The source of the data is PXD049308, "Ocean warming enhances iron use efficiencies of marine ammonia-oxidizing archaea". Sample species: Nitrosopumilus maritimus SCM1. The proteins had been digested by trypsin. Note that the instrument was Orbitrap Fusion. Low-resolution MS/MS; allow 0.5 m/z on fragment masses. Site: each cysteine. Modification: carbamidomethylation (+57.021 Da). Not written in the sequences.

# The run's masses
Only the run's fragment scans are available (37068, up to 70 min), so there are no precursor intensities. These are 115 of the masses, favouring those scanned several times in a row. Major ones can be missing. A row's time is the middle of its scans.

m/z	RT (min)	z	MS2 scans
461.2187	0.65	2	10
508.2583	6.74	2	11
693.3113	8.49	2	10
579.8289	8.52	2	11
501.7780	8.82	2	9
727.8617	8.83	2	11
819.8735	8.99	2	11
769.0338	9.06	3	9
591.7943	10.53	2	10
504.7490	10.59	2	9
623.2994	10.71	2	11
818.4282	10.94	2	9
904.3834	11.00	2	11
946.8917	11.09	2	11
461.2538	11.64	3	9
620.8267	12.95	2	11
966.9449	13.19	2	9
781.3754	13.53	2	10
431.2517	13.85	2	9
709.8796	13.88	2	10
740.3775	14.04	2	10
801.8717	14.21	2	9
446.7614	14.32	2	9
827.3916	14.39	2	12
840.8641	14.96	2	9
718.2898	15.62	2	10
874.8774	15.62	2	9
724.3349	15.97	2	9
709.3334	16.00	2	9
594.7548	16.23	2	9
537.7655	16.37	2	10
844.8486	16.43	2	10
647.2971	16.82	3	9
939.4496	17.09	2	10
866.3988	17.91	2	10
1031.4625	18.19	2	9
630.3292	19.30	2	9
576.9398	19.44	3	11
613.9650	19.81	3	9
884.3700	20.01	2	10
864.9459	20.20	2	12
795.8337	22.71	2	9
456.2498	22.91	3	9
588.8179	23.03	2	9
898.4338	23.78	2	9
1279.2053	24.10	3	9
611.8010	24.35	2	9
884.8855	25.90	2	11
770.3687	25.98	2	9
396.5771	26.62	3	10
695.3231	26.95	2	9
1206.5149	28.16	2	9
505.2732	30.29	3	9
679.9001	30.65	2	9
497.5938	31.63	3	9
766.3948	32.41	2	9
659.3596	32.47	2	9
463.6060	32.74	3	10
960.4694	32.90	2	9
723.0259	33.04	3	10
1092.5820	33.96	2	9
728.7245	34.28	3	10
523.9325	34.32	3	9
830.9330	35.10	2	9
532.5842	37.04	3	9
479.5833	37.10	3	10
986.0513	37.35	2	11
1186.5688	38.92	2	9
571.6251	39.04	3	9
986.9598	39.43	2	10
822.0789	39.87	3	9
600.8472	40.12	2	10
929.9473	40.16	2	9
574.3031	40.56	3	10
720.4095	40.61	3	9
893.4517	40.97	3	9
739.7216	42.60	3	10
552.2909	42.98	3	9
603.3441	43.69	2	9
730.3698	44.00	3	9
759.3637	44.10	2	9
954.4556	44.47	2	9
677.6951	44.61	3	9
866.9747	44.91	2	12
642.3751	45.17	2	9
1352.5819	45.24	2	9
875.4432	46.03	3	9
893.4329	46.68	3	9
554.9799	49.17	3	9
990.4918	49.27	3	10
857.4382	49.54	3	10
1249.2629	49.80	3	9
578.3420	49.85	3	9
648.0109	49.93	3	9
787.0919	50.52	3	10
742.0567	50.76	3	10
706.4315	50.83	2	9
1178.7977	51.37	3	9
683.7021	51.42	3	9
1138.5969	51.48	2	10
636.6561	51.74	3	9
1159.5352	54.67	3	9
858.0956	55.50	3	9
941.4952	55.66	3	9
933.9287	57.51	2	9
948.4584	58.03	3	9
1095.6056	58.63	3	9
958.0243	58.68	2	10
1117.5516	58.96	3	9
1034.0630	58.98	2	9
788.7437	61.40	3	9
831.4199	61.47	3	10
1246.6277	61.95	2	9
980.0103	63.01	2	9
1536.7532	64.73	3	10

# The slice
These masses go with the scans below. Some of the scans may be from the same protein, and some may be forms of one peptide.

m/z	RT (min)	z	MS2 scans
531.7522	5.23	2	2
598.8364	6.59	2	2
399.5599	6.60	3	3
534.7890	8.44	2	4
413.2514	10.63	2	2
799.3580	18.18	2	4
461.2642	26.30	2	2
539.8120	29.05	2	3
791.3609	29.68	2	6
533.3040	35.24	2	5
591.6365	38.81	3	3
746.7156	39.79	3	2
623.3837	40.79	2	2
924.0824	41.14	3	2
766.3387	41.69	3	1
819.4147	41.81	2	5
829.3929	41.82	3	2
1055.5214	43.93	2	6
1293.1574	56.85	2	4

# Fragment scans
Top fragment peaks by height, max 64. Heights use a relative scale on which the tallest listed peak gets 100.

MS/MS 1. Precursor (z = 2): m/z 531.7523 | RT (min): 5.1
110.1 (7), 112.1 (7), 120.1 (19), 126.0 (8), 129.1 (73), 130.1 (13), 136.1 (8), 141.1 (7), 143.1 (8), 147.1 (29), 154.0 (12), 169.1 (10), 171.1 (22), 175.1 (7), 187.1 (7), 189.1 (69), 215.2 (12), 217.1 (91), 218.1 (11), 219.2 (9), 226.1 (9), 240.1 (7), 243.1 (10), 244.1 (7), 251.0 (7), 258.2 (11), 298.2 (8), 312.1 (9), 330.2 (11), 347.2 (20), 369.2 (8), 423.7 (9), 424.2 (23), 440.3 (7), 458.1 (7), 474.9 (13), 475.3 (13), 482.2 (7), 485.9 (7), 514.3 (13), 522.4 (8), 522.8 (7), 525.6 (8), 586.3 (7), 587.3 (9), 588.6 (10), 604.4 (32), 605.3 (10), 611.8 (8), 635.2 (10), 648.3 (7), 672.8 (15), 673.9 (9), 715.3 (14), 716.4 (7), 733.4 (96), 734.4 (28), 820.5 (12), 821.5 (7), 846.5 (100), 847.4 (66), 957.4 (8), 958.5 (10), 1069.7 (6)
Putative peptide: SEIEEQAEK [confident]
Source protein: Succinate--CoA ligase (ADP-forming) (Nmar_1123, A9A4P1)
Peaks accounted for:
  147.1 y1+ +K
  347.2 y3+ +AE
  475.3 y4+ +Q
  604.4 y5+ +E
  733.4 y6+ +E
  846.5 y7+ +I
  424.2 y7++
  217.1 b2+ +SE
  330.2 b3+ +I
  129.1 y1-H2O+
  258.2 y2-H2O+
  458.1 y4-NH3+
  586.3 y5-H2O+
  587.3 y5-NH3+
  715.3 y6-H2O+
  957.4 y8-H2O+
  189.1 a2+
  522.8 precursor-H2O++
  605.3 y5+ M+1
  734.4 y6+ M+1
  847.4 y7+ M+1

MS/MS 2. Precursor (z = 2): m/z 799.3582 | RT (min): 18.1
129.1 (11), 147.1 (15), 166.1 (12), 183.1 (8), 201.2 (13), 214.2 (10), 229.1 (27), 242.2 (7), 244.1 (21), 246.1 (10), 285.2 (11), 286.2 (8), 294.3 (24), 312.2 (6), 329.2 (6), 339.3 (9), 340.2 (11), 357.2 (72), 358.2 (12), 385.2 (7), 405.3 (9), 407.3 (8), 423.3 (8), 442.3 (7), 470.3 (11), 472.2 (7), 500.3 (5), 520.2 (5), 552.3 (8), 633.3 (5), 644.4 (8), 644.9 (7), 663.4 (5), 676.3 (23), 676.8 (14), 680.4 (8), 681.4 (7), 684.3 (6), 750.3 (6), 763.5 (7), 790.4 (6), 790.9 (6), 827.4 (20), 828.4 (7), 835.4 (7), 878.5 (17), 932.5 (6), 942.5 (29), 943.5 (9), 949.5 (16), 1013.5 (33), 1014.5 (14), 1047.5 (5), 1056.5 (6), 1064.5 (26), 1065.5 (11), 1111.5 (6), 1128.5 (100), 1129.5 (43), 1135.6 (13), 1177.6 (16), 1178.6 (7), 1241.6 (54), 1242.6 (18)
Putative peptide: LDQLDADM(ox)QEEFK [confident]
Source protein: A-type ATP synthase subunit A (atpA, A9A2R0)
Peaks accounted for:
  147.1 y1+ +K
  294.3 y2+ +F
  423.3 y3+ +E
  552.3 y4+ +E
  680.4 y5+ +Q
  827.4 y6+ +M(ox)
  942.5 y7+ +D
  1013.5 y8+ +A
  1128.5 y9+ +D
  1241.6 y10+ +L
  229.1 b2+ +LD
  357.2 b3+ +Q
  470.3 b4+ +L
  129.1 y1-H2O+
  663.4 y5-NH3+
  1111.5 y9-NH3+
  676.3 y11-H2O++
  339.3 b3-H2O+
  340.2 b3-NH3+
  201.2 a2+
  329.2 a3+
  442.3 a4+
  405.3 y3-H2O+ or y6-H2O++
  790.4 precursor-H2O++
  358.2 b3+ M+1
  828.4 y6+ M+1
  943.5 y7+ M+1
  1014.5 y8+ M+1
  1129.5 y9+ M+1
  1242.6 y10+ M+1

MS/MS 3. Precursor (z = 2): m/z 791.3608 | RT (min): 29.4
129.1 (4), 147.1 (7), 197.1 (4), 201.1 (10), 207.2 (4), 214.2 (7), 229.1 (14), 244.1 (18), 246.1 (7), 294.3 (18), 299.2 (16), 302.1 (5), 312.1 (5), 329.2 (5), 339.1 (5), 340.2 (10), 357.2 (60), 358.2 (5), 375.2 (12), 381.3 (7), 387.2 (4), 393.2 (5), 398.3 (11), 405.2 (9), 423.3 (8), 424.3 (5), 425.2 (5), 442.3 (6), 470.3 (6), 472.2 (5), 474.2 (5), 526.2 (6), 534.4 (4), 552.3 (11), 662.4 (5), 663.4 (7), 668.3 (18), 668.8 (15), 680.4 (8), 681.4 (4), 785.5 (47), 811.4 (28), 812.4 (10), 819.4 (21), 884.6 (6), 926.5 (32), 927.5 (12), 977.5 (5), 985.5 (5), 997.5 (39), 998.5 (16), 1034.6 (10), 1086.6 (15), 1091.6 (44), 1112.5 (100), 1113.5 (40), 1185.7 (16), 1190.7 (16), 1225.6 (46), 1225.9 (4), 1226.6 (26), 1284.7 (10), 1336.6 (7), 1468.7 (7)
Compared with scan 2, the neutral mass is about 15.99 Da lighter. Shared peaks include that scan's b2+, b3+, b4+, y1+, y2+, y3+, y4+ and y5+. Moved by the same mass: scan 2's y6+ to 811.4, y7+ to 926.5, y8+ to 997.5, y9+ to 1112.5, y10+ to 1225.6.
Putative peptide: LDQLDADMQEEFK [confident]
Source protein: A-type ATP synthase subunit A (atpA, A9A2R0)
Peaks accounted for:
  147.1 y1+ +K
  294.3 y2+ +F
  423.3 y3+ +E
  552.3 y4+ +E
  680.4 y5+ +Q
  811.4 y6+ +M
  926.5 y7+ +D
  997.5 y8+ +A
  1112.5 y9+ +D
  1225.6 y10+ +L
  1468.7 y12+ +DQ
  229.1 b2+ +LD
  357.2 b3+ +Q
  470.3 b4+ +L
  129.1 y1-H2O+
  405.2 y3-H2O+
  534.4 y4-H2O+
  662.4 y5-H2O+
  663.4 y5-NH3+
  1336.6 y11-NH3+
  668.3 y11-H2O++
  339.1 b3-H2O+
  340.2 b3-NH3+
  201.1 a2+
  329.2 a3+
  442.3 a4+
  358.2 b3+ M+1
  681.4 y5+ M+1
  812.4 y6+ M+1
  927.5 y7+ M+1
  998.5 y8+ M+1
  1113.5 y9+ M+1

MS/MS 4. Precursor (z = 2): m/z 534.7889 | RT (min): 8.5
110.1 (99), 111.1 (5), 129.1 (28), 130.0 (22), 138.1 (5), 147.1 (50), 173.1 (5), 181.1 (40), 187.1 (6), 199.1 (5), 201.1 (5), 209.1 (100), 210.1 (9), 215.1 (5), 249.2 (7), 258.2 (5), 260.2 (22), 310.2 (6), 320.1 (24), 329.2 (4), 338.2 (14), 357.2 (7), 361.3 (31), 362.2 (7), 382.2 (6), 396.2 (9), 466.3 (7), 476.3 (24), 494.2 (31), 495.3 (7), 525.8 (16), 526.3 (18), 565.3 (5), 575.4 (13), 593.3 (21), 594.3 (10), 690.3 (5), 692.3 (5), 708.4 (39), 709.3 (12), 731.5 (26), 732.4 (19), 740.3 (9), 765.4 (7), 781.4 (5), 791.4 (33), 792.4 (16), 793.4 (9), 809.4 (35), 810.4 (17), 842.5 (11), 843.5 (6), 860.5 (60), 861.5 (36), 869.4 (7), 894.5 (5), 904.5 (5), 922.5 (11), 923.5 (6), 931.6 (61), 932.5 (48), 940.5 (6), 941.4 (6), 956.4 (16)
Putative peptide: HAEGVVDTLK [confident]
Source protein: Succinate--CoA ligase (ADP-forming) (Nmar_1123, A9A4P1)
Peaks accounted for:
  147.1 y1+ +K
  260.2 y2+ +L
  361.3 y3+ +T
  476.3 y4+ +D
  575.4 y5+ +V
  731.5 y7+ +GV
  860.5 y8+ +E
  931.6 y9+ +A
  209.1 b2+ +HA
  338.2 b3+ +E
  494.2 b5+ +GV
  593.3 b6+ +V
  708.4 b7+ +D
  809.4 b8+ +T
  922.5 b9+ +L
  129.1 y1-H2O+
  842.5 y8-H2O+
  320.1 b3-H2O+
  690.3 b7-H2O+
  791.4 b8-H2O+
  904.5 b9-H2O+
  181.1 a2+
  310.2 a3+
  781.4 a8+
  894.5 a9+
  525.8 precursor-H2O++
  362.2 y3+ M+1
  495.3 b5+ M+1
  594.3 b6+ M+1
  709.3 b7+ M+1
  792.4 b8-H2O+ M+1
  810.4 b8+ M+1
  861.5 y8+ M+1
  923.5 b9+ M+1

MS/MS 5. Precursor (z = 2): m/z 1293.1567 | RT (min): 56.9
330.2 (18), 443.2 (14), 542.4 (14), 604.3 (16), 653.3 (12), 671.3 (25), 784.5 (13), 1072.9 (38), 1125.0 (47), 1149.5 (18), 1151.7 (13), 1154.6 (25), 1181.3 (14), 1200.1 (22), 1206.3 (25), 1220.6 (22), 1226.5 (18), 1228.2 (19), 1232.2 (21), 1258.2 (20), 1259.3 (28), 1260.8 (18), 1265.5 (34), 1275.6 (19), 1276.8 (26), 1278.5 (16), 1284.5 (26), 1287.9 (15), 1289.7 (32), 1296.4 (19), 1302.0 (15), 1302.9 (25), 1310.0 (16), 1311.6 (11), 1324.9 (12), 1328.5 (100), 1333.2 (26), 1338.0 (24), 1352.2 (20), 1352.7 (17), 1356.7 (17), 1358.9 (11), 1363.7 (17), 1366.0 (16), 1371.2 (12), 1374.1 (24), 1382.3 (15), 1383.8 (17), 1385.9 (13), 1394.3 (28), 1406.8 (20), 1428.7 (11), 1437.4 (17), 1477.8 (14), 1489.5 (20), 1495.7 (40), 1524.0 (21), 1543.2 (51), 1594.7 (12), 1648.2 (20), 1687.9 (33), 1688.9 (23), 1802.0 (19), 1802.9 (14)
Putative peptide: EAELVEINPLAIMQDDSITALDGK [probable]
Source protein: Succinate--CoA ligase (ADP-forming) (Nmar_1123, A9A4P1)
Peaks accounted for:
  604.3 y6+
  1477.8 y14+
  1687.9 y16+ +PL
  1802.0 y17+ +N
  330.2 b3+ +EAE
  443.2 b4+ +L
  542.4 b5+ +V
  671.3 b6+ +E
  784.5 b7+ +I
  653.3 b6-H2O+
  1151.7 a11+
  1275.6 b12-NH3+ or y12-H2O+
  1406.8 y13+ or b13-NH3+
  1688.9 y16+ M+1
  1802.9 y17+ M+1

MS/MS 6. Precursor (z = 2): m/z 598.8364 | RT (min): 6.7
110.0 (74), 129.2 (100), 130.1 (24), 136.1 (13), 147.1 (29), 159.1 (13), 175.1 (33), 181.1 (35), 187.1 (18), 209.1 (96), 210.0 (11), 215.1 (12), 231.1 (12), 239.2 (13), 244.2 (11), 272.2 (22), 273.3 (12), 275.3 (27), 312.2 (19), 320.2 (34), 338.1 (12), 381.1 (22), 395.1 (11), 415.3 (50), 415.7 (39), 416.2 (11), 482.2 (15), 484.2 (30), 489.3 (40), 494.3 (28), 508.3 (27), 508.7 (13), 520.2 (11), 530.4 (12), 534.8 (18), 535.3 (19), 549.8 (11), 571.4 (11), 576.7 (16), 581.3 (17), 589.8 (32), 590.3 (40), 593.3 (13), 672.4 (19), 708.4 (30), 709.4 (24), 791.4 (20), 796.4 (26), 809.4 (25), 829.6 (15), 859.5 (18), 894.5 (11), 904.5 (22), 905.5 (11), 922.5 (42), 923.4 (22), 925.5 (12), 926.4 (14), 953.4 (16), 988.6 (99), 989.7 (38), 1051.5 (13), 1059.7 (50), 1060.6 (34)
Against scan 4, this peptide measures about 128.10 Da heavier. The peaks in common include that scan's b2+, b3+, b5+, b6+, b7+, b8+, b9+ and y1+. Moved by the same mass: scan 4's y3+ to 489.3 (y4+ here), y7+ to 859.5 (y8+ here), y8+ to 988.6 (y9+ here), y9+ to 1059.7 (y10+ here).
Putative peptide: HAEGVVDTLKK [confident]
Source protein: Succinate--CoA ligase (ADP-forming) (Nmar_1123, A9A4P1)
Peaks accounted for:
  147.1 y1+ +K
  275.3 y2+ +K
  489.3 y4+ +TL
  859.5 y8+
  988.6 y9+ +E
  1059.7 y10+ +A
  530.4 y10++
  209.1 b2+ +HA
  338.1 b3+ +E
  395.1 b4+ +G
  494.3 b5+ +V
  593.3 b6+ +V
  708.4 b7+ +D
  809.4 b8+ +T
  922.5 b9+ +L
  129.2 y1-H2O+
  320.2 b3-H2O+
  791.4 b8-H2O+
  904.5 b9-H2O+
  181.1 a2+
  894.5 a9+
  590.3 precursor-H2O++
  905.5 b9-H2O+ M+1
  923.4 b9+ M+1
  989.7 y9+ M+1
  1060.6 y10+ M+1

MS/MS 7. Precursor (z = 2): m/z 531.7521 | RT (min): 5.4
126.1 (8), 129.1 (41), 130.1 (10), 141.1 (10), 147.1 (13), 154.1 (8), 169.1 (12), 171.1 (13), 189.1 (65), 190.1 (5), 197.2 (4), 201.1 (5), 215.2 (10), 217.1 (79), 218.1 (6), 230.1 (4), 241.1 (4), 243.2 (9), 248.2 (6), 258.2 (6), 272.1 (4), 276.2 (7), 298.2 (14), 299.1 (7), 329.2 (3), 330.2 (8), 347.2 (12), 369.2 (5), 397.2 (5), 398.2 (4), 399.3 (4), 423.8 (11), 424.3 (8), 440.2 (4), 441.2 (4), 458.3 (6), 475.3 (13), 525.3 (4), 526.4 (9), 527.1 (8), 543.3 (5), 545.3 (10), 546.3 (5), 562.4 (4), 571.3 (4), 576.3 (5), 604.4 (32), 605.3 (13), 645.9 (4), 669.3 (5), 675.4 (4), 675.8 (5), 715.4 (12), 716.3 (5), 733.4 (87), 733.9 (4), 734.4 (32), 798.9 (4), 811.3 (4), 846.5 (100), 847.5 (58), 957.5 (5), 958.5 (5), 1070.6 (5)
Same precursor as scan 1 and at about the same time. Recurring here: that scan's b2+, y1+, y3+, y4+, y5+, y6+, y7+ and y7++.
Putative peptide: SEIEEQAEK [confident]
Source protein: Succinate--CoA ligase (ADP-forming) (Nmar_1123, A9A4P1)
Peaks accounted for:
  147.1 y1+ +K
  276.2 y2+ +E
  347.2 y3+ +A
  475.3 y4+ +Q
  604.4 y5+ +E
  733.4 y6+ +E
  846.5 y7+ +I
  423.8 y7++
  217.1 b2+ +SE
  129.1 y1-H2O+
  258.2 y2-H2O+
  329.2 y3-H2O+
  458.3 y4-NH3+
  715.4 y6-H2O+
  957.5 y8-H2O+
  958.5 y8-NH3+
  189.1 a2+
  605.3 y5+ M+1
  847.5 y7+ M+1

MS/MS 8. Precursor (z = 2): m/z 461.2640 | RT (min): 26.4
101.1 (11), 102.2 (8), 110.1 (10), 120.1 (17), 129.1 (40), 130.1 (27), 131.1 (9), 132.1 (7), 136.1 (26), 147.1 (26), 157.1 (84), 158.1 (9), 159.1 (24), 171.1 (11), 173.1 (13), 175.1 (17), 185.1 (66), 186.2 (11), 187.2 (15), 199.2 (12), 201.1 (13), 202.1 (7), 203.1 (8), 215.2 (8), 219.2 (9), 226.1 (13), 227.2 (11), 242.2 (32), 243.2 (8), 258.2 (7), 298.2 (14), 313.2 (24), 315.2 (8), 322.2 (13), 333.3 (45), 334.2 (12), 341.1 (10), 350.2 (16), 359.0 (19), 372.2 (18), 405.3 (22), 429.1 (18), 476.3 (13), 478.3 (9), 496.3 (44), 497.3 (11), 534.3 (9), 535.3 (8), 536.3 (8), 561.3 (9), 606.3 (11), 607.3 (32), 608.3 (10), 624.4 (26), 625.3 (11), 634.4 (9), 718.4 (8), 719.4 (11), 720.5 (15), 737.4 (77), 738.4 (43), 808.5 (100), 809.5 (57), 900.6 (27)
Putative peptide: IALQYWK [confident]
Source protein: Adenosylmethionine-8-amino-7-oxononanoate aminotransferase (bioA, A9A5K7)
Peaks accounted for:
  147.1 y1+ +K
  333.3 y2+ +W
  496.3 y3+ +Y
  624.4 y4+ +Q
  737.4 y5+ +L
  808.5 y6+ +A
  185.1 b2+ +IA
  298.2 b3+ +L
  129.1 y1-H2O+
  315.2 y2-H2O+
  478.3 y3-H2O+
  607.3 y4-NH3+
  157.1 a2+
  136.1 immonium Y
  159.1 immonium W
  497.3 y3+ M+1
  608.3 y4-NH3+ M+1
  625.3 y4+ M+1
  738.4 y5+ M+1
  809.5 y6+ M+1

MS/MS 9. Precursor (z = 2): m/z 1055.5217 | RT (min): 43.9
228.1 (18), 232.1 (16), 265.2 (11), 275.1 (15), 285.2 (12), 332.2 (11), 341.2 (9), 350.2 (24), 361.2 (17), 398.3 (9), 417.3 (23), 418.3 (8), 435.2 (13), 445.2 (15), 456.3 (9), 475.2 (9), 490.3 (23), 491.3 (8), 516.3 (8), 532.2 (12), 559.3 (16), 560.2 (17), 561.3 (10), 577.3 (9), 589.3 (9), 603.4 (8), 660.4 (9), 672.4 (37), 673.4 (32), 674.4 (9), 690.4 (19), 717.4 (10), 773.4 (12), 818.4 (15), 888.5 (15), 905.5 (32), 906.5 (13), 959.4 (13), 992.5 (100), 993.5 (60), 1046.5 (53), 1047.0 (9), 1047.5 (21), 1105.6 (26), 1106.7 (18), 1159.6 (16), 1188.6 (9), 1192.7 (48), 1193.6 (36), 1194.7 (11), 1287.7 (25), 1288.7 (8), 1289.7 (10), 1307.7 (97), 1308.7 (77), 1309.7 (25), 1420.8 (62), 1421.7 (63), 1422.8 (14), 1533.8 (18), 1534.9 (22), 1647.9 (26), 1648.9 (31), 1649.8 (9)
Putative peptide: EYGINLLDSISSTNIEEGR [confident]
Source protein: Succinate--CoA ligase (ADP-forming) (Nmar_1123, A9A4P1)
Peaks accounted for:
  232.1 y2+ +GR
  361.2 y3+ +E
  490.3 y4+ +E
  603.4 y5+ +I
  717.4 y6+ +N
  818.4 y7+ +T
  905.5 y8+ +S
  992.5 y9+ +S
  1105.6 y10+ +I
  1192.7 y11+ +S
  1307.7 y12+ +D
  1420.8 y13+ +L
  1533.8 y14+ +L
  1647.9 y15+ +N
  350.2 b3+ +EYG
  577.3 b5+ +IN
  690.4 b6+ +L
  888.5 y8-NH3+
  1289.7 y12-H2O+
  275.1 b2-H2O+
  332.2 b3-H2O+
  445.2 b4-H2O+
  559.3 b5-H2O+
  560.2 b5-NH3+
  672.4 b6-H2O+
  1188.6 b11-NH3+
  265.2 a2+
  435.2 a4+
  1046.5 precursor-H2O++
  491.3 y4+ M+1
  906.5 y8+ M+1
  993.5 y9+ M+1
  1106.7 y10+ M+1
  1193.6 y11+ M+1
  1308.7 y12+ M+1
  1421.7 y13+ M+1
  1648.9 y15+ M+1

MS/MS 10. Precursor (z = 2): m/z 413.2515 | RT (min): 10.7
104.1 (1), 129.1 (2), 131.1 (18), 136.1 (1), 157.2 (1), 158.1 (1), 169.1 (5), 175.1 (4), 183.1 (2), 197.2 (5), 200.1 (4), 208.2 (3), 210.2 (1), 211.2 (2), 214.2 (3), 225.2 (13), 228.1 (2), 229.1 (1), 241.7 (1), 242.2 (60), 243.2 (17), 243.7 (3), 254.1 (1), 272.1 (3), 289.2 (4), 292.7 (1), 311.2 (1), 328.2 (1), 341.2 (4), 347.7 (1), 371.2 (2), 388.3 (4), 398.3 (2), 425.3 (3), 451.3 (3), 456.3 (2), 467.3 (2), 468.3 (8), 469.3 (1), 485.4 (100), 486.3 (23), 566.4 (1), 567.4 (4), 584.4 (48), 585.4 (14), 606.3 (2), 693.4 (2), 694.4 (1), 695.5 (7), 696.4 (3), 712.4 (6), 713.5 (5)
Putative peptide: IQVPVGGR [confident]
Source protein: Succinate--CoA ligase (ADP-forming) (Nmar_1123, A9A4P1)
Peaks accounted for:
  175.1 y1+ +R
  289.2 y3+ +GG
  388.3 y4+ +V
  485.4 y5+ +P
  584.4 y6+ +V
  712.4 y7+ +Q
  242.2 b2+ +IQ
  341.2 b3+ +V
  272.1 y3-NH3+
  467.3 y5-H2O+
  468.3 y5-NH3+
  567.4 y6-NH3+
  695.5 y7-NH3+
  225.2 b2-NH3+
  469.3 y5-NH3+ M+1
  486.3 y5+ M+1
  585.4 y6+ M+1
  696.4 y7-NH3+ M+1

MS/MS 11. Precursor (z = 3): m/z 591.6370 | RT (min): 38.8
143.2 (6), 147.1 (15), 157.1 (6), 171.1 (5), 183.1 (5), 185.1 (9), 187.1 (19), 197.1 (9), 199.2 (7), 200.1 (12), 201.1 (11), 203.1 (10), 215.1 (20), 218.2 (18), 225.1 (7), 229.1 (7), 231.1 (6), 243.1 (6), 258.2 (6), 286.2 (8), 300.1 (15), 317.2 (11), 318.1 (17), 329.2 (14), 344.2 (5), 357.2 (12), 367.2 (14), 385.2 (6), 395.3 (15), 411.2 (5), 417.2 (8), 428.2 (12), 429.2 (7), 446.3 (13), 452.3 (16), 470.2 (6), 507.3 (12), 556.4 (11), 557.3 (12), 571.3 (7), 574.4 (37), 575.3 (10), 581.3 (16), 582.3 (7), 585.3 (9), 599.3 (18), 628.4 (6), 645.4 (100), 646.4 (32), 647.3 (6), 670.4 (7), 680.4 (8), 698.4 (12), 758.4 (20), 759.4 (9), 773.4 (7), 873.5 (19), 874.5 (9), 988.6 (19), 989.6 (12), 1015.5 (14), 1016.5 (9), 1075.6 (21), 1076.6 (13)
Putative peptide: EIGLGEVSDDLAQEVAK [confident]
Source protein: Succinate--CoA ligase (ADP-forming) (Nmar_1123, A9A4P1)
Peaks accounted for:
  147.1 y1+ +K
  218.2 y2+ +A
  317.2 y3+ +V
  446.3 y4+ +E
  574.4 y5+ +Q
  645.4 y6+ +A
  758.4 y7+ +L
  873.5 y8+ +D
  988.6 y9+ +D
  1075.6 y10+ +S
  243.1 b2+ +EI
  300.1 b3+ +G
  470.2 b5+ +LG
  599.3 b6+ +E
  698.4 b7+ +V
  1015.5 b10+ +SDD
  200.1 y2-H2O+
  557.3 y5-NH3+
  628.4 y6-NH3+
  225.1 b2-H2O+
  395.3 b4-H2O+
  452.3 b5-H2O+
  581.3 b6-H2O+
  680.4 b7-H2O+
  215.1 a2+
  571.3 a6+
  670.4 a7+
  428.2 y4-H2O+ or y8-H2O++
  575.3 y5+ M+1
  582.3 b6-H2O+ M+1
  646.4 y6+ M+1
  759.4 y7+ M+1
  874.5 y8+ M+1
  989.6 y9+ M+1
  1016.5 b10+ M+1
  1076.6 y10+ M+1

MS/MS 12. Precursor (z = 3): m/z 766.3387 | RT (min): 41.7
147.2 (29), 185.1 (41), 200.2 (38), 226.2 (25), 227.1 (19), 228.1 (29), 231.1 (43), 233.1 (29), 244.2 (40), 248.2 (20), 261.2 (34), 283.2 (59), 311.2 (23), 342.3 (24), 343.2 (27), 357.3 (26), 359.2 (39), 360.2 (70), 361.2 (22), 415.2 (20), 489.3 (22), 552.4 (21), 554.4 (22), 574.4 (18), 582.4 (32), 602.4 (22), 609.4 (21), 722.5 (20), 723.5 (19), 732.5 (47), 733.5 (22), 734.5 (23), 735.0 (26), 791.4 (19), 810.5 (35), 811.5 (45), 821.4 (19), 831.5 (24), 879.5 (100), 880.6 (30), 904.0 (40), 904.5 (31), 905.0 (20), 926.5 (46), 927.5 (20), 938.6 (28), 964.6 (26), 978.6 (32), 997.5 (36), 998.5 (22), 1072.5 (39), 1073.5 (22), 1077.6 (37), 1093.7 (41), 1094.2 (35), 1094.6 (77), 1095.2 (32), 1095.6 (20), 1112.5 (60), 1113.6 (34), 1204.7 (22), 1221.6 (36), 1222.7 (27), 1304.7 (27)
Against scan 3, the neutral mass is about 715.29 Da heavier. Recurring here: scan 3's y1+, y4+, y6+, y7+, y8+ and y9+. Moved by the same mass: scan 3's b3+ to 1072.5 (b9+ here).
Putative peptide: DDEMPKLDQLDADMQEEFK [confident]
Source protein: A-type ATP synthase subunit A (atpA, A9A2R0)
Peaks accounted for:
  147.2 y1+ +K
  552.4 y4+ +EEF
  811.5 y6+ +MQ
  926.5 y7+ +D
  997.5 y8+ +A
  1112.5 y9+ +D
  791.4 y13++
  904.0 y15++ +PK
  231.1 b2+ +DD
  360.2 b3+ +E
  415.2 b7++
  1072.5 b9+ +DQ
  735.0 y12++ or b13-H2O++
  361.2 b3+ M+1
  927.5 y7+ M+1
  998.5 y8+ M+1
  1073.5 b9+ M+1
  1113.6 y9+ M+1

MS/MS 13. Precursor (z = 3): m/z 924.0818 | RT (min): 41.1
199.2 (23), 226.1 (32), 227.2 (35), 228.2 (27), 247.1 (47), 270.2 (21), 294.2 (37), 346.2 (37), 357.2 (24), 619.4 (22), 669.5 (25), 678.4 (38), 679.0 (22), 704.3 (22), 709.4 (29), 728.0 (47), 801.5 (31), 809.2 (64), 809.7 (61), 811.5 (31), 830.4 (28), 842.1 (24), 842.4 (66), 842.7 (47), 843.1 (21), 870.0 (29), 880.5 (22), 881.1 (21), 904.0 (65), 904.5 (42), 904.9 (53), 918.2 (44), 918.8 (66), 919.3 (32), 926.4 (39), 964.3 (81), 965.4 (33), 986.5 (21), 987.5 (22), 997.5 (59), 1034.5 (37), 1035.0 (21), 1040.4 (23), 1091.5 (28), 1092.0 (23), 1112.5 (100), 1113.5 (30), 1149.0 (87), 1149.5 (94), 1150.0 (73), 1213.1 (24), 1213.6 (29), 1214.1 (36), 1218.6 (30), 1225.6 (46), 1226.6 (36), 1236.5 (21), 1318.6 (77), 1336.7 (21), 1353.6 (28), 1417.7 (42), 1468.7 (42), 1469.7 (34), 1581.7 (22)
Against scan 12, the neutral mass is about 473.23 Da heavier. The peaks in common include that scan's y6+, y7+, y8+, y9+ and y15++. Shifted by that mass: that scan's b2+ to 704.3 (b6+ here).
Putative peptide: MDVKDDEMPKLDQLDADMQEEFK [confident]
Source protein: A-type ATP synthase subunit A (atpA, A9A2R0)
Peaks accounted for:
  294.2 y2+ +FK
  811.5 y6+
  926.4 y7+ +D
  997.5 y8+ +A
  1112.5 y9+ +D
  1225.6 y10+ +L
  1353.6 y11+ +Q
  1468.7 y12+ +D
  1581.7 y13+ +L
  904.0 y15++ +PK
  1091.5 y18++ +DEM
  728.0 y18+++
  1149.5 y19++ +D
  1213.1 y20++ +K
  809.2 y20+++
  842.4 y21+++ +V
  880.5 y22+++ +D
  247.1 b2+ +MD
  346.2 b3+ +V
  704.3 b6+ +KDD
  964.3 b8+ +EM
  1417.7 b12+
  709.4 b12++
  918.2 precursor-H2O+++
  965.4 b8+ M+1
  1113.5 y9+ M+1
  1226.6 y10+ M+1
  1469.7 y12+ M+1

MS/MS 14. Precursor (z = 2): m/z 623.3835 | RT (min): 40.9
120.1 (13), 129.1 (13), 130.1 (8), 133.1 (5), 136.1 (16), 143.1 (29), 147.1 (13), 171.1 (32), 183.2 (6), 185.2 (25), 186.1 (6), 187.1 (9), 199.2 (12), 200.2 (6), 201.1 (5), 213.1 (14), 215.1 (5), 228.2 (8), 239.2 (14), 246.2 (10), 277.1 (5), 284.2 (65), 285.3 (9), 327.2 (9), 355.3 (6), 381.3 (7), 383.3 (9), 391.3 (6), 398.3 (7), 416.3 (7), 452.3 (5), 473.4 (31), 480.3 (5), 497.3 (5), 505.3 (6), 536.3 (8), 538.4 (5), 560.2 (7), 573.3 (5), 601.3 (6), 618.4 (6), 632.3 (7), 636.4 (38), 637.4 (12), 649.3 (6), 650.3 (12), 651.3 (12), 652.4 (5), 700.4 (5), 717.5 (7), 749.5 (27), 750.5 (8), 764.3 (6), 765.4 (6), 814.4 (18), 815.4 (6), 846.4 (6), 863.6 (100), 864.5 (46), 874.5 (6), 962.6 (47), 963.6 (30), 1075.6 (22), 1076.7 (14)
Putative peptide: GILVNLYGGIVK [confident]
Source protein: Succinate--CoA ligase (ADP-forming) (Nmar_1123, A9A4P1)
Peaks accounted for:
  147.1 y1+ +K
  246.2 y2+ +V
  416.3 y4+ +GI
  473.4 y5+ +G
  636.4 y6+ +Y
  749.5 y7+ +L
  863.6 y8+ +N
  962.6 y9+ +V
  1075.6 y10+ +L
  538.4 y10++
  171.1 b2+ +GI
  284.2 b3+ +L
  383.3 b4+ +V
  497.3 b5+ +N
  129.1 y1-H2O+
  228.2 y2-H2O+
  398.3 y4-H2O+
  618.4 y6-H2O+
  846.4 y8-NH3+
  480.3 b5-NH3+
  143.1 a2+
  355.3 a4+
  136.1 immonium Y
  637.4 y6+ M+1
  750.5 y7+ M+1
  864.5 y8+ M+1
  963.6 y9+ M+1
  1076.7 y10+ M+1

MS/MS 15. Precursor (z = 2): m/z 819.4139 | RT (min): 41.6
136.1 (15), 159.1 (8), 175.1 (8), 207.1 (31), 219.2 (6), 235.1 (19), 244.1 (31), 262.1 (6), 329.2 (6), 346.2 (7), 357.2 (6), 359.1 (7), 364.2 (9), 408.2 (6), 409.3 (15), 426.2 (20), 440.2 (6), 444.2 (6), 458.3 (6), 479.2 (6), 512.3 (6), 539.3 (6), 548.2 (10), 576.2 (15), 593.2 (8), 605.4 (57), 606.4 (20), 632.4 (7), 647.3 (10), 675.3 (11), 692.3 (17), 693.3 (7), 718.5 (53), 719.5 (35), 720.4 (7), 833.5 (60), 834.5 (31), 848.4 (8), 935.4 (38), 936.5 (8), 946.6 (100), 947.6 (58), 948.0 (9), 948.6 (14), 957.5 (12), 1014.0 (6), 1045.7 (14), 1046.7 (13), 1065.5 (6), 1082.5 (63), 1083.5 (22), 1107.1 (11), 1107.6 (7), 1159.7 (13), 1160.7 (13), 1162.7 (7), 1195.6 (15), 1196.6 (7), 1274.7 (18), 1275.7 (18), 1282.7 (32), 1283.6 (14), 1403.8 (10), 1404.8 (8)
Putative peptide: AYEDNVIDLPVFSR [confident]
Source protein: Succinate--CoA ligase (ADP-forming) (Nmar_1123, A9A4P1)
Peaks accounted for:
  175.1 y1+ +R
  262.1 y2+ +S
  409.3 y3+ +F
  605.4 y5+ +PV
  718.5 y6+ +L
  833.5 y7+ +D
  946.6 y8+ +I
  1045.7 y9+ +V
  1159.7 y10+ +N
  1274.7 y11+ +D
  1403.8 y12+ +E
  235.1 b2+ +AY
  364.2 b3+ +E
  479.2 b4+ +D
  593.2 b5+ +N
  692.3 b6+ +V
  346.2 b3-H2O+
  576.2 b5-NH3+
  675.3 b6-NH3+
  207.1 a2+
  136.1 immonium Y
  606.4 y5+ M+1
  693.3 b6+ M+1
  834.5 y7+ M+1
  947.6 y8+ M+1
  1404.8 y12+ M+1

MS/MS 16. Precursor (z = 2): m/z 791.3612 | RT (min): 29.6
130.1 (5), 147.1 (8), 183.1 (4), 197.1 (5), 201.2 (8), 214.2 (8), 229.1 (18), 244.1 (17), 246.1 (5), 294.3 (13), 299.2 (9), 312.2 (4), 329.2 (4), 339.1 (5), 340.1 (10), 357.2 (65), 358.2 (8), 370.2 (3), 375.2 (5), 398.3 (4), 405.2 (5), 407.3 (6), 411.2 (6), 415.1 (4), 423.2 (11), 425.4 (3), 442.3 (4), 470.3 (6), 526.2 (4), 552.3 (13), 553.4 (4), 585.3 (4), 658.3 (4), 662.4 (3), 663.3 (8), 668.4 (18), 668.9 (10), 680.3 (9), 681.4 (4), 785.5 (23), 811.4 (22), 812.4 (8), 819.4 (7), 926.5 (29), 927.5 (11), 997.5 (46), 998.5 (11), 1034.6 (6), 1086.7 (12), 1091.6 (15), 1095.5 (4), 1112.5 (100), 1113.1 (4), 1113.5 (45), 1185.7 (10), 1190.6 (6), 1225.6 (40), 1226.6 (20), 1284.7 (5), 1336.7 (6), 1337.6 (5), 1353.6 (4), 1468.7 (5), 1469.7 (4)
Same precursor as scan 3 and at about the same time. The peaks in common include scan 3's y4+, y5+, y6+, y7+, y8+, y9+, y10+ and y12+.
Putative peptide: LDQLDADMQEEFK [confident]
Source protein: A-type ATP synthase subunit A (atpA, A9A2R0)
Peaks accounted for:
  147.1 y1+ +K
  294.3 y2+ +F
  423.2 y3+ +E
  552.3 y4+ +E
  680.3 y5+ +Q
  811.4 y6+ +M
  926.5 y7+ +D
  997.5 y8+ +A
  1112.5 y9+ +D
  1225.6 y10+ +L
  1353.6 y11+ +Q
  1468.7 y12+ +D
  229.1 b2+ +LD
  357.2 b3+ +Q
  470.3 b4+ +L
  585.3 b5+ +D
  130.1 y1-NH3+
  405.2 y3-H2O+
  662.4 y5-H2O+
  663.3 y5-NH3+
  1095.5 y9-NH3+
  1336.7 y11-NH3+
  668.4 y11-H2O++
  339.1 b3-H2O+
  340.1 b3-NH3+
  201.2 a2+
  329.2 a3+
  442.3 a4+
  358.2 b3+ M+1
  553.4 y4+ M+1
  681.4 y5+ M+1
  812.4 y6+ M+1
  927.5 y7+ M+1
  998.5 y8+ M+1
  1226.6 y10+ M+1
  1337.6 y11-NH3+ M+1
  1469.7 y12+ M+1

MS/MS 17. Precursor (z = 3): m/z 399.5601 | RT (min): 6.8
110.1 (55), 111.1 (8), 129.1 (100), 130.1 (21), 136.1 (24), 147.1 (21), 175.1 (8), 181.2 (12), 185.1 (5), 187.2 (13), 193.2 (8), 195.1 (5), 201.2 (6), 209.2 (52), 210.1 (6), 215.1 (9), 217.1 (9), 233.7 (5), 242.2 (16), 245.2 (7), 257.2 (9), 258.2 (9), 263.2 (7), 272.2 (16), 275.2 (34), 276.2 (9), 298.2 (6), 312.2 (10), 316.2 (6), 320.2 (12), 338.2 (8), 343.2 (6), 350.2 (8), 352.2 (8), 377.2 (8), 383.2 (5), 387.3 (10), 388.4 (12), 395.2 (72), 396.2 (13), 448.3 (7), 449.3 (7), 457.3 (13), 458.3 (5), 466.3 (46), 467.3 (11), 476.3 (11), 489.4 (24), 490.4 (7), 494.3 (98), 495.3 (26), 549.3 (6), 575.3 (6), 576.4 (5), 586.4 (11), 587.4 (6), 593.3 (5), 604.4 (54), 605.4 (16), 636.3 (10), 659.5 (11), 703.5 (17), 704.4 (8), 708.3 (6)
The same neutral mass as scan 6, in a different charge state and at about the same time. The peaks in common include that scan's b3+, b4+, b5+, b6+, b7+, y1+, y2+ and y4+.
Putative peptide: HAEGVVDTLKK [confident]
Source protein: Succinate--CoA ligase (ADP-forming) (Nmar_1123, A9A4P1)
Peaks accounted for:
  147.1 y1+ +K
  275.2 y2+ +K
  388.4 y3+ +L
  489.4 y4+ +T
  245.2 y4++
  604.4 y5+ +D
  703.5 y6+ +V
  352.2 y6++
  209.2 b2+ +HA
  338.2 b3+ +E
  395.2 b4+ +G
  494.3 b5+ +V
  593.3 b6+ +V
  708.3 b7+ +D
  129.1 y1-H2O+
  586.4 y5-H2O+
  320.2 b3-H2O+
  377.2 b4-H2O+
  476.3 b5-H2O+
  575.3 b6-H2O+
  181.2 a2+
  110.1 immonium H
  396.2 b4+ M+1
  490.4 y4+ M+1
  495.3 b5+ M+1
  605.4 y5+ M+1
  704.4 y6+ M+1

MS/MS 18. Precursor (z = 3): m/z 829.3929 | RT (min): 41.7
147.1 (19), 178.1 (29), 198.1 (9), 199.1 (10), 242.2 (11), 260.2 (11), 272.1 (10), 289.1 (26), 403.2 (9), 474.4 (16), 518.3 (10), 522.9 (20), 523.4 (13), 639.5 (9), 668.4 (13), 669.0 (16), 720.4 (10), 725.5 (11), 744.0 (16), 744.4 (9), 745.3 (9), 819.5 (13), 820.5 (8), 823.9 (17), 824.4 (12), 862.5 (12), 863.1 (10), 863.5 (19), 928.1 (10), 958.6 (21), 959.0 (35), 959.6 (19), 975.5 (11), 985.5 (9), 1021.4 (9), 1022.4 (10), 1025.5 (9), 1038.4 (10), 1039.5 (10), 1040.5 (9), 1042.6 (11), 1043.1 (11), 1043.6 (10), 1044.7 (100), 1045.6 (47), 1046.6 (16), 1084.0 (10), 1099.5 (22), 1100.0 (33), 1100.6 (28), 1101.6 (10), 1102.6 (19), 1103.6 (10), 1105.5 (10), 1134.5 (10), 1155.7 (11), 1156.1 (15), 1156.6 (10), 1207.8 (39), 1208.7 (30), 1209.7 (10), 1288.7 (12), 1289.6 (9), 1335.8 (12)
Putative peptide: CQNDDEFEIKYPQVMDLTIK [confident]
Source protein: Succinate--CoA ligase (ADP-forming) (Nmar_1123, A9A4P1)
Peaks accounted for:
  147.1 y1+ +K
  260.2 y2+ +I
  474.4 y4+ +LT
  720.4 y6+ +MD
  819.5 y7+ +V
  1044.7 y9+ +PQ
  522.9 y9++
  1207.8 y10+ +Y
  1335.8 y11+ +K
  668.4 y11++
  863.1 y14++ +FEI
  985.5 y16++ +DE
  1042.6 y17++ +D
  1100.0 y18++ +N
  289.1 b2+ +CQ
  403.2 b3+ +N
  518.3 b4+ +D
  1038.4 b8+
  242.2 y2-H2O+
  272.1 b2-NH3+
  1134.5 b9-NH3+
  820.5 y7+ M+1
  1045.6 y9+ M+1
  1208.7 y10+ M+1

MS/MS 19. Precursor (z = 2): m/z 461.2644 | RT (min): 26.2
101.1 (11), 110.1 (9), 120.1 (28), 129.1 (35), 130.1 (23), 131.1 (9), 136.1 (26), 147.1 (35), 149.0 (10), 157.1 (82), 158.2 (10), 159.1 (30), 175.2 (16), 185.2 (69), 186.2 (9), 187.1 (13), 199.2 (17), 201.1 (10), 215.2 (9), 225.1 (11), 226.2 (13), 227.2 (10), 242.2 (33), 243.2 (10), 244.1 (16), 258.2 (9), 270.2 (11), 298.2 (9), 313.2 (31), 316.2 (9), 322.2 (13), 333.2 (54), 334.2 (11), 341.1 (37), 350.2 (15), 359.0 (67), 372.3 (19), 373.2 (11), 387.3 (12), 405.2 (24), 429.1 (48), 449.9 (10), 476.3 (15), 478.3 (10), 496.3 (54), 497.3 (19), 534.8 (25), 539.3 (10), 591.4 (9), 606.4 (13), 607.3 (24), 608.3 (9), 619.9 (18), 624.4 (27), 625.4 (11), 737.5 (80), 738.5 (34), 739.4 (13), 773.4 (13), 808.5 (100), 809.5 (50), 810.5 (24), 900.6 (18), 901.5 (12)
The same precursor as scan 8 and at about the same time. Shared peaks include scan 8's b2+, b3+, y1+, y2+, y3+, y4+, y5+ and y6+.
Putative peptide: IALQYWK [confident]
Source protein: Adenosylmethionine-8-amino-7-oxononanoate aminotransferase (bioA, A9A5K7)
Peaks accounted for:
  147.1 y1+ +K
  333.2 y2+ +W
  496.3 y3+ +Y
  624.4 y4+ +Q
  737.5 y5+ +L
  808.5 y6+ +A
  185.2 b2+ +IA
  298.2 b3+ +L
  129.1 y1-H2O+
  316.2 y2-NH3+
  478.3 y3-H2O+
  607.3 y4-NH3+
  157.1 a2+
  270.2 a3+
  136.1 immonium Y
  159.1 immonium W
  497.3 y3+ M+1
  608.3 y4-NH3+ M+1
  625.4 y4+ M+1
  738.5 y5+ M+1
  809.5 y6+ M+1

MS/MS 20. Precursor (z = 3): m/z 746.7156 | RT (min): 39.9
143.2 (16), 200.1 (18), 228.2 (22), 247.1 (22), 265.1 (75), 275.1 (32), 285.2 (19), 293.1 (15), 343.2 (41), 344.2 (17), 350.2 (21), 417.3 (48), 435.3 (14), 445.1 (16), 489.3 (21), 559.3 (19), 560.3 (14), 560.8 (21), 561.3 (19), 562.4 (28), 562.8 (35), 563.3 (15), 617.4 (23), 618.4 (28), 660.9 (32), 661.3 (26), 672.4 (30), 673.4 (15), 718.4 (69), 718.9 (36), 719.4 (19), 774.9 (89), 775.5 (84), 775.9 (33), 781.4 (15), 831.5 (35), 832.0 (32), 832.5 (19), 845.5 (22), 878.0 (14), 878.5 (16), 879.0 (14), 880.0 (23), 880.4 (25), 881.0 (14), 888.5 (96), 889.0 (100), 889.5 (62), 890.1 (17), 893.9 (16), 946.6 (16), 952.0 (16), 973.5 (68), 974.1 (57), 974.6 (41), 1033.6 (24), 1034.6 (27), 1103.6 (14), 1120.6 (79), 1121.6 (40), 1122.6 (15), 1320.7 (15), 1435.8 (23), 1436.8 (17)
Compared with scan 9, the neutral mass is about 128.10 Da heavier. Recurring here: scan 9's b3+. Moved by the same mass: scan 9's y3+ to 489.3 (y4+ here), y4+ to 618.4 (y5+ here), y6+ to 845.5 (y7+ here), y7+ to 946.6 (y8+ here), y8+ to 1033.6 (y9+ here).
Putative peptide: EYGINLLDSISSTNIEEGRK [confident]
Source protein: Succinate--CoA ligase (ADP-forming) (Nmar_1123, A9A4P1)
Peaks accounted for:
  489.3 y4+
  618.4 y5+ +E
  845.5 y7+ +NI
  946.6 y8+ +T
  1033.6 y9+ +S
  1120.6 y10+ +S
  560.8 y10++
  617.4 y11++ +I
  1320.7 y12+ +S
  660.9 y12++
  1435.8 y13+ +D
  718.4 y13++
  774.9 y14++ +L
  831.5 y15++ +L
  888.5 y16++ +N
  973.5 y18++ +GI
  293.1 b2+ +EY
  350.2 b3+ +G
  285.2 y2-H2O+
  1103.6 y10-NH3+
  275.1 b2-H2O+
  445.1 b4-H2O+
  559.3 b5-H2O+
  672.4 b6-H2O+
  265.1 a2+
  673.4 b6-H2O+ M+1
  1121.6 y10+ M+1
  1436.8 y13+ M+1

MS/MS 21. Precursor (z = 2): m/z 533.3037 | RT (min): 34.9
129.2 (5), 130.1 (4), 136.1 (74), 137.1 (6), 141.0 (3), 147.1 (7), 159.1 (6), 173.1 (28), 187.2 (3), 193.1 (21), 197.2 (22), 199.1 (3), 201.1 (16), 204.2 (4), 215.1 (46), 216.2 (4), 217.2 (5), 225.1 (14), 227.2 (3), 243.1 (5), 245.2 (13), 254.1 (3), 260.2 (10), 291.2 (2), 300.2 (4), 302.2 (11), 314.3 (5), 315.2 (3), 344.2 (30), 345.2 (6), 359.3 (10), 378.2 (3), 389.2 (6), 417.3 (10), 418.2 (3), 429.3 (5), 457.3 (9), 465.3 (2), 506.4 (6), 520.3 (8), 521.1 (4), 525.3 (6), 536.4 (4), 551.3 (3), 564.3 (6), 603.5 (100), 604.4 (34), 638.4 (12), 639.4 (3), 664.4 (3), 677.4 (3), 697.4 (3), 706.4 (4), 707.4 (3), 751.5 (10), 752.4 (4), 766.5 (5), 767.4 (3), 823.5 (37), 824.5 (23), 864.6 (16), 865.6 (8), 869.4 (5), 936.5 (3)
Putative peptide: ELGYPFVIK [confident]
Source protein: Succinate--CoA ligase (ADP-forming) (Nmar_1123, A9A4P1)
Peaks accounted for:
  147.1 y1+ +K
  260.2 y2+ +I
  359.3 y3+ +V
  506.4 y4+ +F
  603.5 y5+ +P
  302.2 y5++
  766.5 y6+ +Y
  823.5 y7+ +G
  936.5 y8+ +L
  243.1 b2+ +EL
  300.2 b3+ +G
  129.2 y1-H2O+
  225.1 b2-H2O+
  215.1 a2+
  136.1 immonium Y
  604.4 y5+ M+1
  767.4 y6+ M+1
  824.5 y7+ M+1

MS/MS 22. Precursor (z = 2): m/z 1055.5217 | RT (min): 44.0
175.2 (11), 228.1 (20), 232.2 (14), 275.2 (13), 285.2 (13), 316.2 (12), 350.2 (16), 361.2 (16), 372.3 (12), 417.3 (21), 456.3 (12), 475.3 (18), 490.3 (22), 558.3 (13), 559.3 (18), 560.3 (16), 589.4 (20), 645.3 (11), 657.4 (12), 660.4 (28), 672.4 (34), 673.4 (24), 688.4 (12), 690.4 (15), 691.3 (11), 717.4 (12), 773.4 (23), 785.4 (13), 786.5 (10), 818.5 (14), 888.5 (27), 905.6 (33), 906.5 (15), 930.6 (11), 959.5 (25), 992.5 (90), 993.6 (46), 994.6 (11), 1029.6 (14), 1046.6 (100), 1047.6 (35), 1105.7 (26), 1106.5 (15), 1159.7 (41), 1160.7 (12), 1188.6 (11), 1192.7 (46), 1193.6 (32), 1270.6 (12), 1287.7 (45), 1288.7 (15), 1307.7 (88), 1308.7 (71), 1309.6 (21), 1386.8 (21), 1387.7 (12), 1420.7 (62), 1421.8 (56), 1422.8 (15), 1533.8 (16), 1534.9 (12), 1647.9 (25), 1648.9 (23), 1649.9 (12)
The same precursor as scan 9 and at about the same time. Shared peaks include scan 9's y8+, y9+, y10+, y11+, y12+, y13+, y14+ and y15+.
Putative peptide: EYGINLLDSISSTNIEEGR [confident]
Source protein: Succinate--CoA ligase (ADP-forming) (Nmar_1123, A9A4P1)
Peaks accounted for:
  175.2 y1+ +R
  232.2 y2+ +G
  361.2 y3+ +E
  490.3 y4+ +E
  717.4 y6+ +NI
  818.5 y7+ +T
  905.6 y8+ +S
  992.5 y9+ +S
  1105.7 y10+ +I
  1192.7 y11+ +S
  1307.7 y12+ +D
  1420.7 y13+ +L
  1533.8 y14+ +L
  1647.9 y15+ +N
  350.2 b3+ +EYG
  690.4 b6+ +INL
  888.5 y8-NH3+
  275.2 b2-H2O+
  559.3 b5-H2O+
  672.4 b6-H2O+
  785.4 b7-H2O+
  1188.6 b11-NH3+
  1046.6 precursor-H2O++
  906.5 y8+ M+1
  993.6 y9+ M+1
  1106.5 y10+ M+1
  1193.6 y11+ M+1
  1308.7 y12+ M+1
  1421.8 y13+ M+1
  1534.9 y14+ M+1
  1648.9 y15+ M+1

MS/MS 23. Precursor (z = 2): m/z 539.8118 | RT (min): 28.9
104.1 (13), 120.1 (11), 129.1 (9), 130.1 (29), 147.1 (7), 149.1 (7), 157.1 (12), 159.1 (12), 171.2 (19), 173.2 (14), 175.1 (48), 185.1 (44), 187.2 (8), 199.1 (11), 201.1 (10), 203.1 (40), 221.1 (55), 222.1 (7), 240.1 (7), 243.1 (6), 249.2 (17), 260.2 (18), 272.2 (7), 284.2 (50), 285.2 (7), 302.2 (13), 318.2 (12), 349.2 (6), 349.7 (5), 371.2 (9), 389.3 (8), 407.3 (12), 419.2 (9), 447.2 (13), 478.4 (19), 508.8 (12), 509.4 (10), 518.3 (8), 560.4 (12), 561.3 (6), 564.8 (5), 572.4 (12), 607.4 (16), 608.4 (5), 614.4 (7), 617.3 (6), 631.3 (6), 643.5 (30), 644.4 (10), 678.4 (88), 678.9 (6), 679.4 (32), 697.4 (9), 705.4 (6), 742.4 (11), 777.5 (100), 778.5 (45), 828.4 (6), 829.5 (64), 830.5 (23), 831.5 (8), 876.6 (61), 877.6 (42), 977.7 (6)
Putative peptide: TTVVAEAFLK [confident]
Source protein: Succinate--CoA ligase (ADP-forming) (Nmar_1123, A9A4P1)
Peaks accounted for:
  147.1 y1+ +K
  260.2 y2+ +L
  407.3 y3+ +F
  478.4 y4+ +A
  607.4 y5+ +E
  678.4 y6+ +A
  777.5 y7+ +V
  876.6 y8+ +V
  977.7 y9+ +T
  203.1 b2+ +TT
  302.2 b3+ +V
  129.1 y1-H2O+
  130.1 y1-NH3+
  243.1 y2-NH3+
  185.1 b2-H2O+
  284.2 b3-H2O+
  175.1 a2+
  389.3 y3-H2O+ or y7++
  120.1 immonium F
  608.4 y5+ M+1
  778.5 y7+ M+1
  877.6 y8+ M+1

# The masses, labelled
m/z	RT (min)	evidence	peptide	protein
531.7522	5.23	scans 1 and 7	SEIEEQAEK	Succinate--CoA ligase (ADP-forming) (A9A4P1)
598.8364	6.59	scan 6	HAEGVVDTLKK	Succinate--CoA ligase (ADP-forming) (A9A4P1)
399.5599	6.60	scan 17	HAEGVVDTLKK	Succinate--CoA ligase (ADP-forming) (A9A4P1)
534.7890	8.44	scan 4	HAEGVVDTLK	Succinate--CoA ligase (ADP-forming) (A9A4P1)
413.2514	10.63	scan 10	IQVPVGGR	Succinate--CoA ligase (ADP-forming) (A9A4P1)
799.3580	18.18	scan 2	LDQLDADM(ox)QEEFK	atpA
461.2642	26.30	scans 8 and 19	IALQYWK	bioA
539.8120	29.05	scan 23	TTVVAEAFLK	Succinate--CoA ligase (ADP-forming) (A9A4P1)
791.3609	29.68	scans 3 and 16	LDQLDADMQEEFK	atpA
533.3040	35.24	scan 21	ELGYPFVIK	Succinate--CoA ligase (ADP-forming) (A9A4P1)
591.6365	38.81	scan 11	EIGLGEVSDDLAQEVAK	Succinate--CoA ligase (ADP-forming) (A9A4P1)
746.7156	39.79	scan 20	EYGINLLDSISSTNIEEGRK	Succinate--CoA ligase (ADP-forming) (A9A4P1)
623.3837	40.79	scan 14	GILVNLYGGIVK	Succinate--CoA ligase (ADP-forming) (A9A4P1)
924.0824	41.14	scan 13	MDVKDDEMPKLDQLDADMQEEFK	atpA
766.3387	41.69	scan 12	DDEMPKLDQLDADMQEEFK	atpA
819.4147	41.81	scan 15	AYEDNVIDLPVFSR	Succinate--CoA ligase (ADP-forming) (A9A4P1)
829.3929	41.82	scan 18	CQNDDEFEIKYPQVMDLTIK	Succinate--CoA ligase (ADP-forming) (A9A4P1)
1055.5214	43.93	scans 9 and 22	EYGINLLDSISSTNIEEGR	Succinate--CoA ligase (ADP-forming) (A9A4P1)
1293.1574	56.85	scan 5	EAELVEINPLAIMQDDSITALDGK	Succinate--CoA ligase (ADP-forming) (A9A4P1)

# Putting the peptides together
- Scans 1, 4, 5, 6, 7, 9, 10, 11, 14, 15, 17, 18, 20, 21, 22 and 23: 13 peptides of Succinate--CoA ligase (ADP-forming) (Nmar_1123, A9A4P1). These scans cover residues 14-33, 37-53, 62-81, 135-151, 159-169, 178-201, 222-230 and 296-331 of its 368 residues.
- Scans 2, 3, 12, 13 and 16: 3 peptides of A-type ATP synthase subunit A (atpA, A9A2R0). These scans cover residues 561-583 of its 592 residues.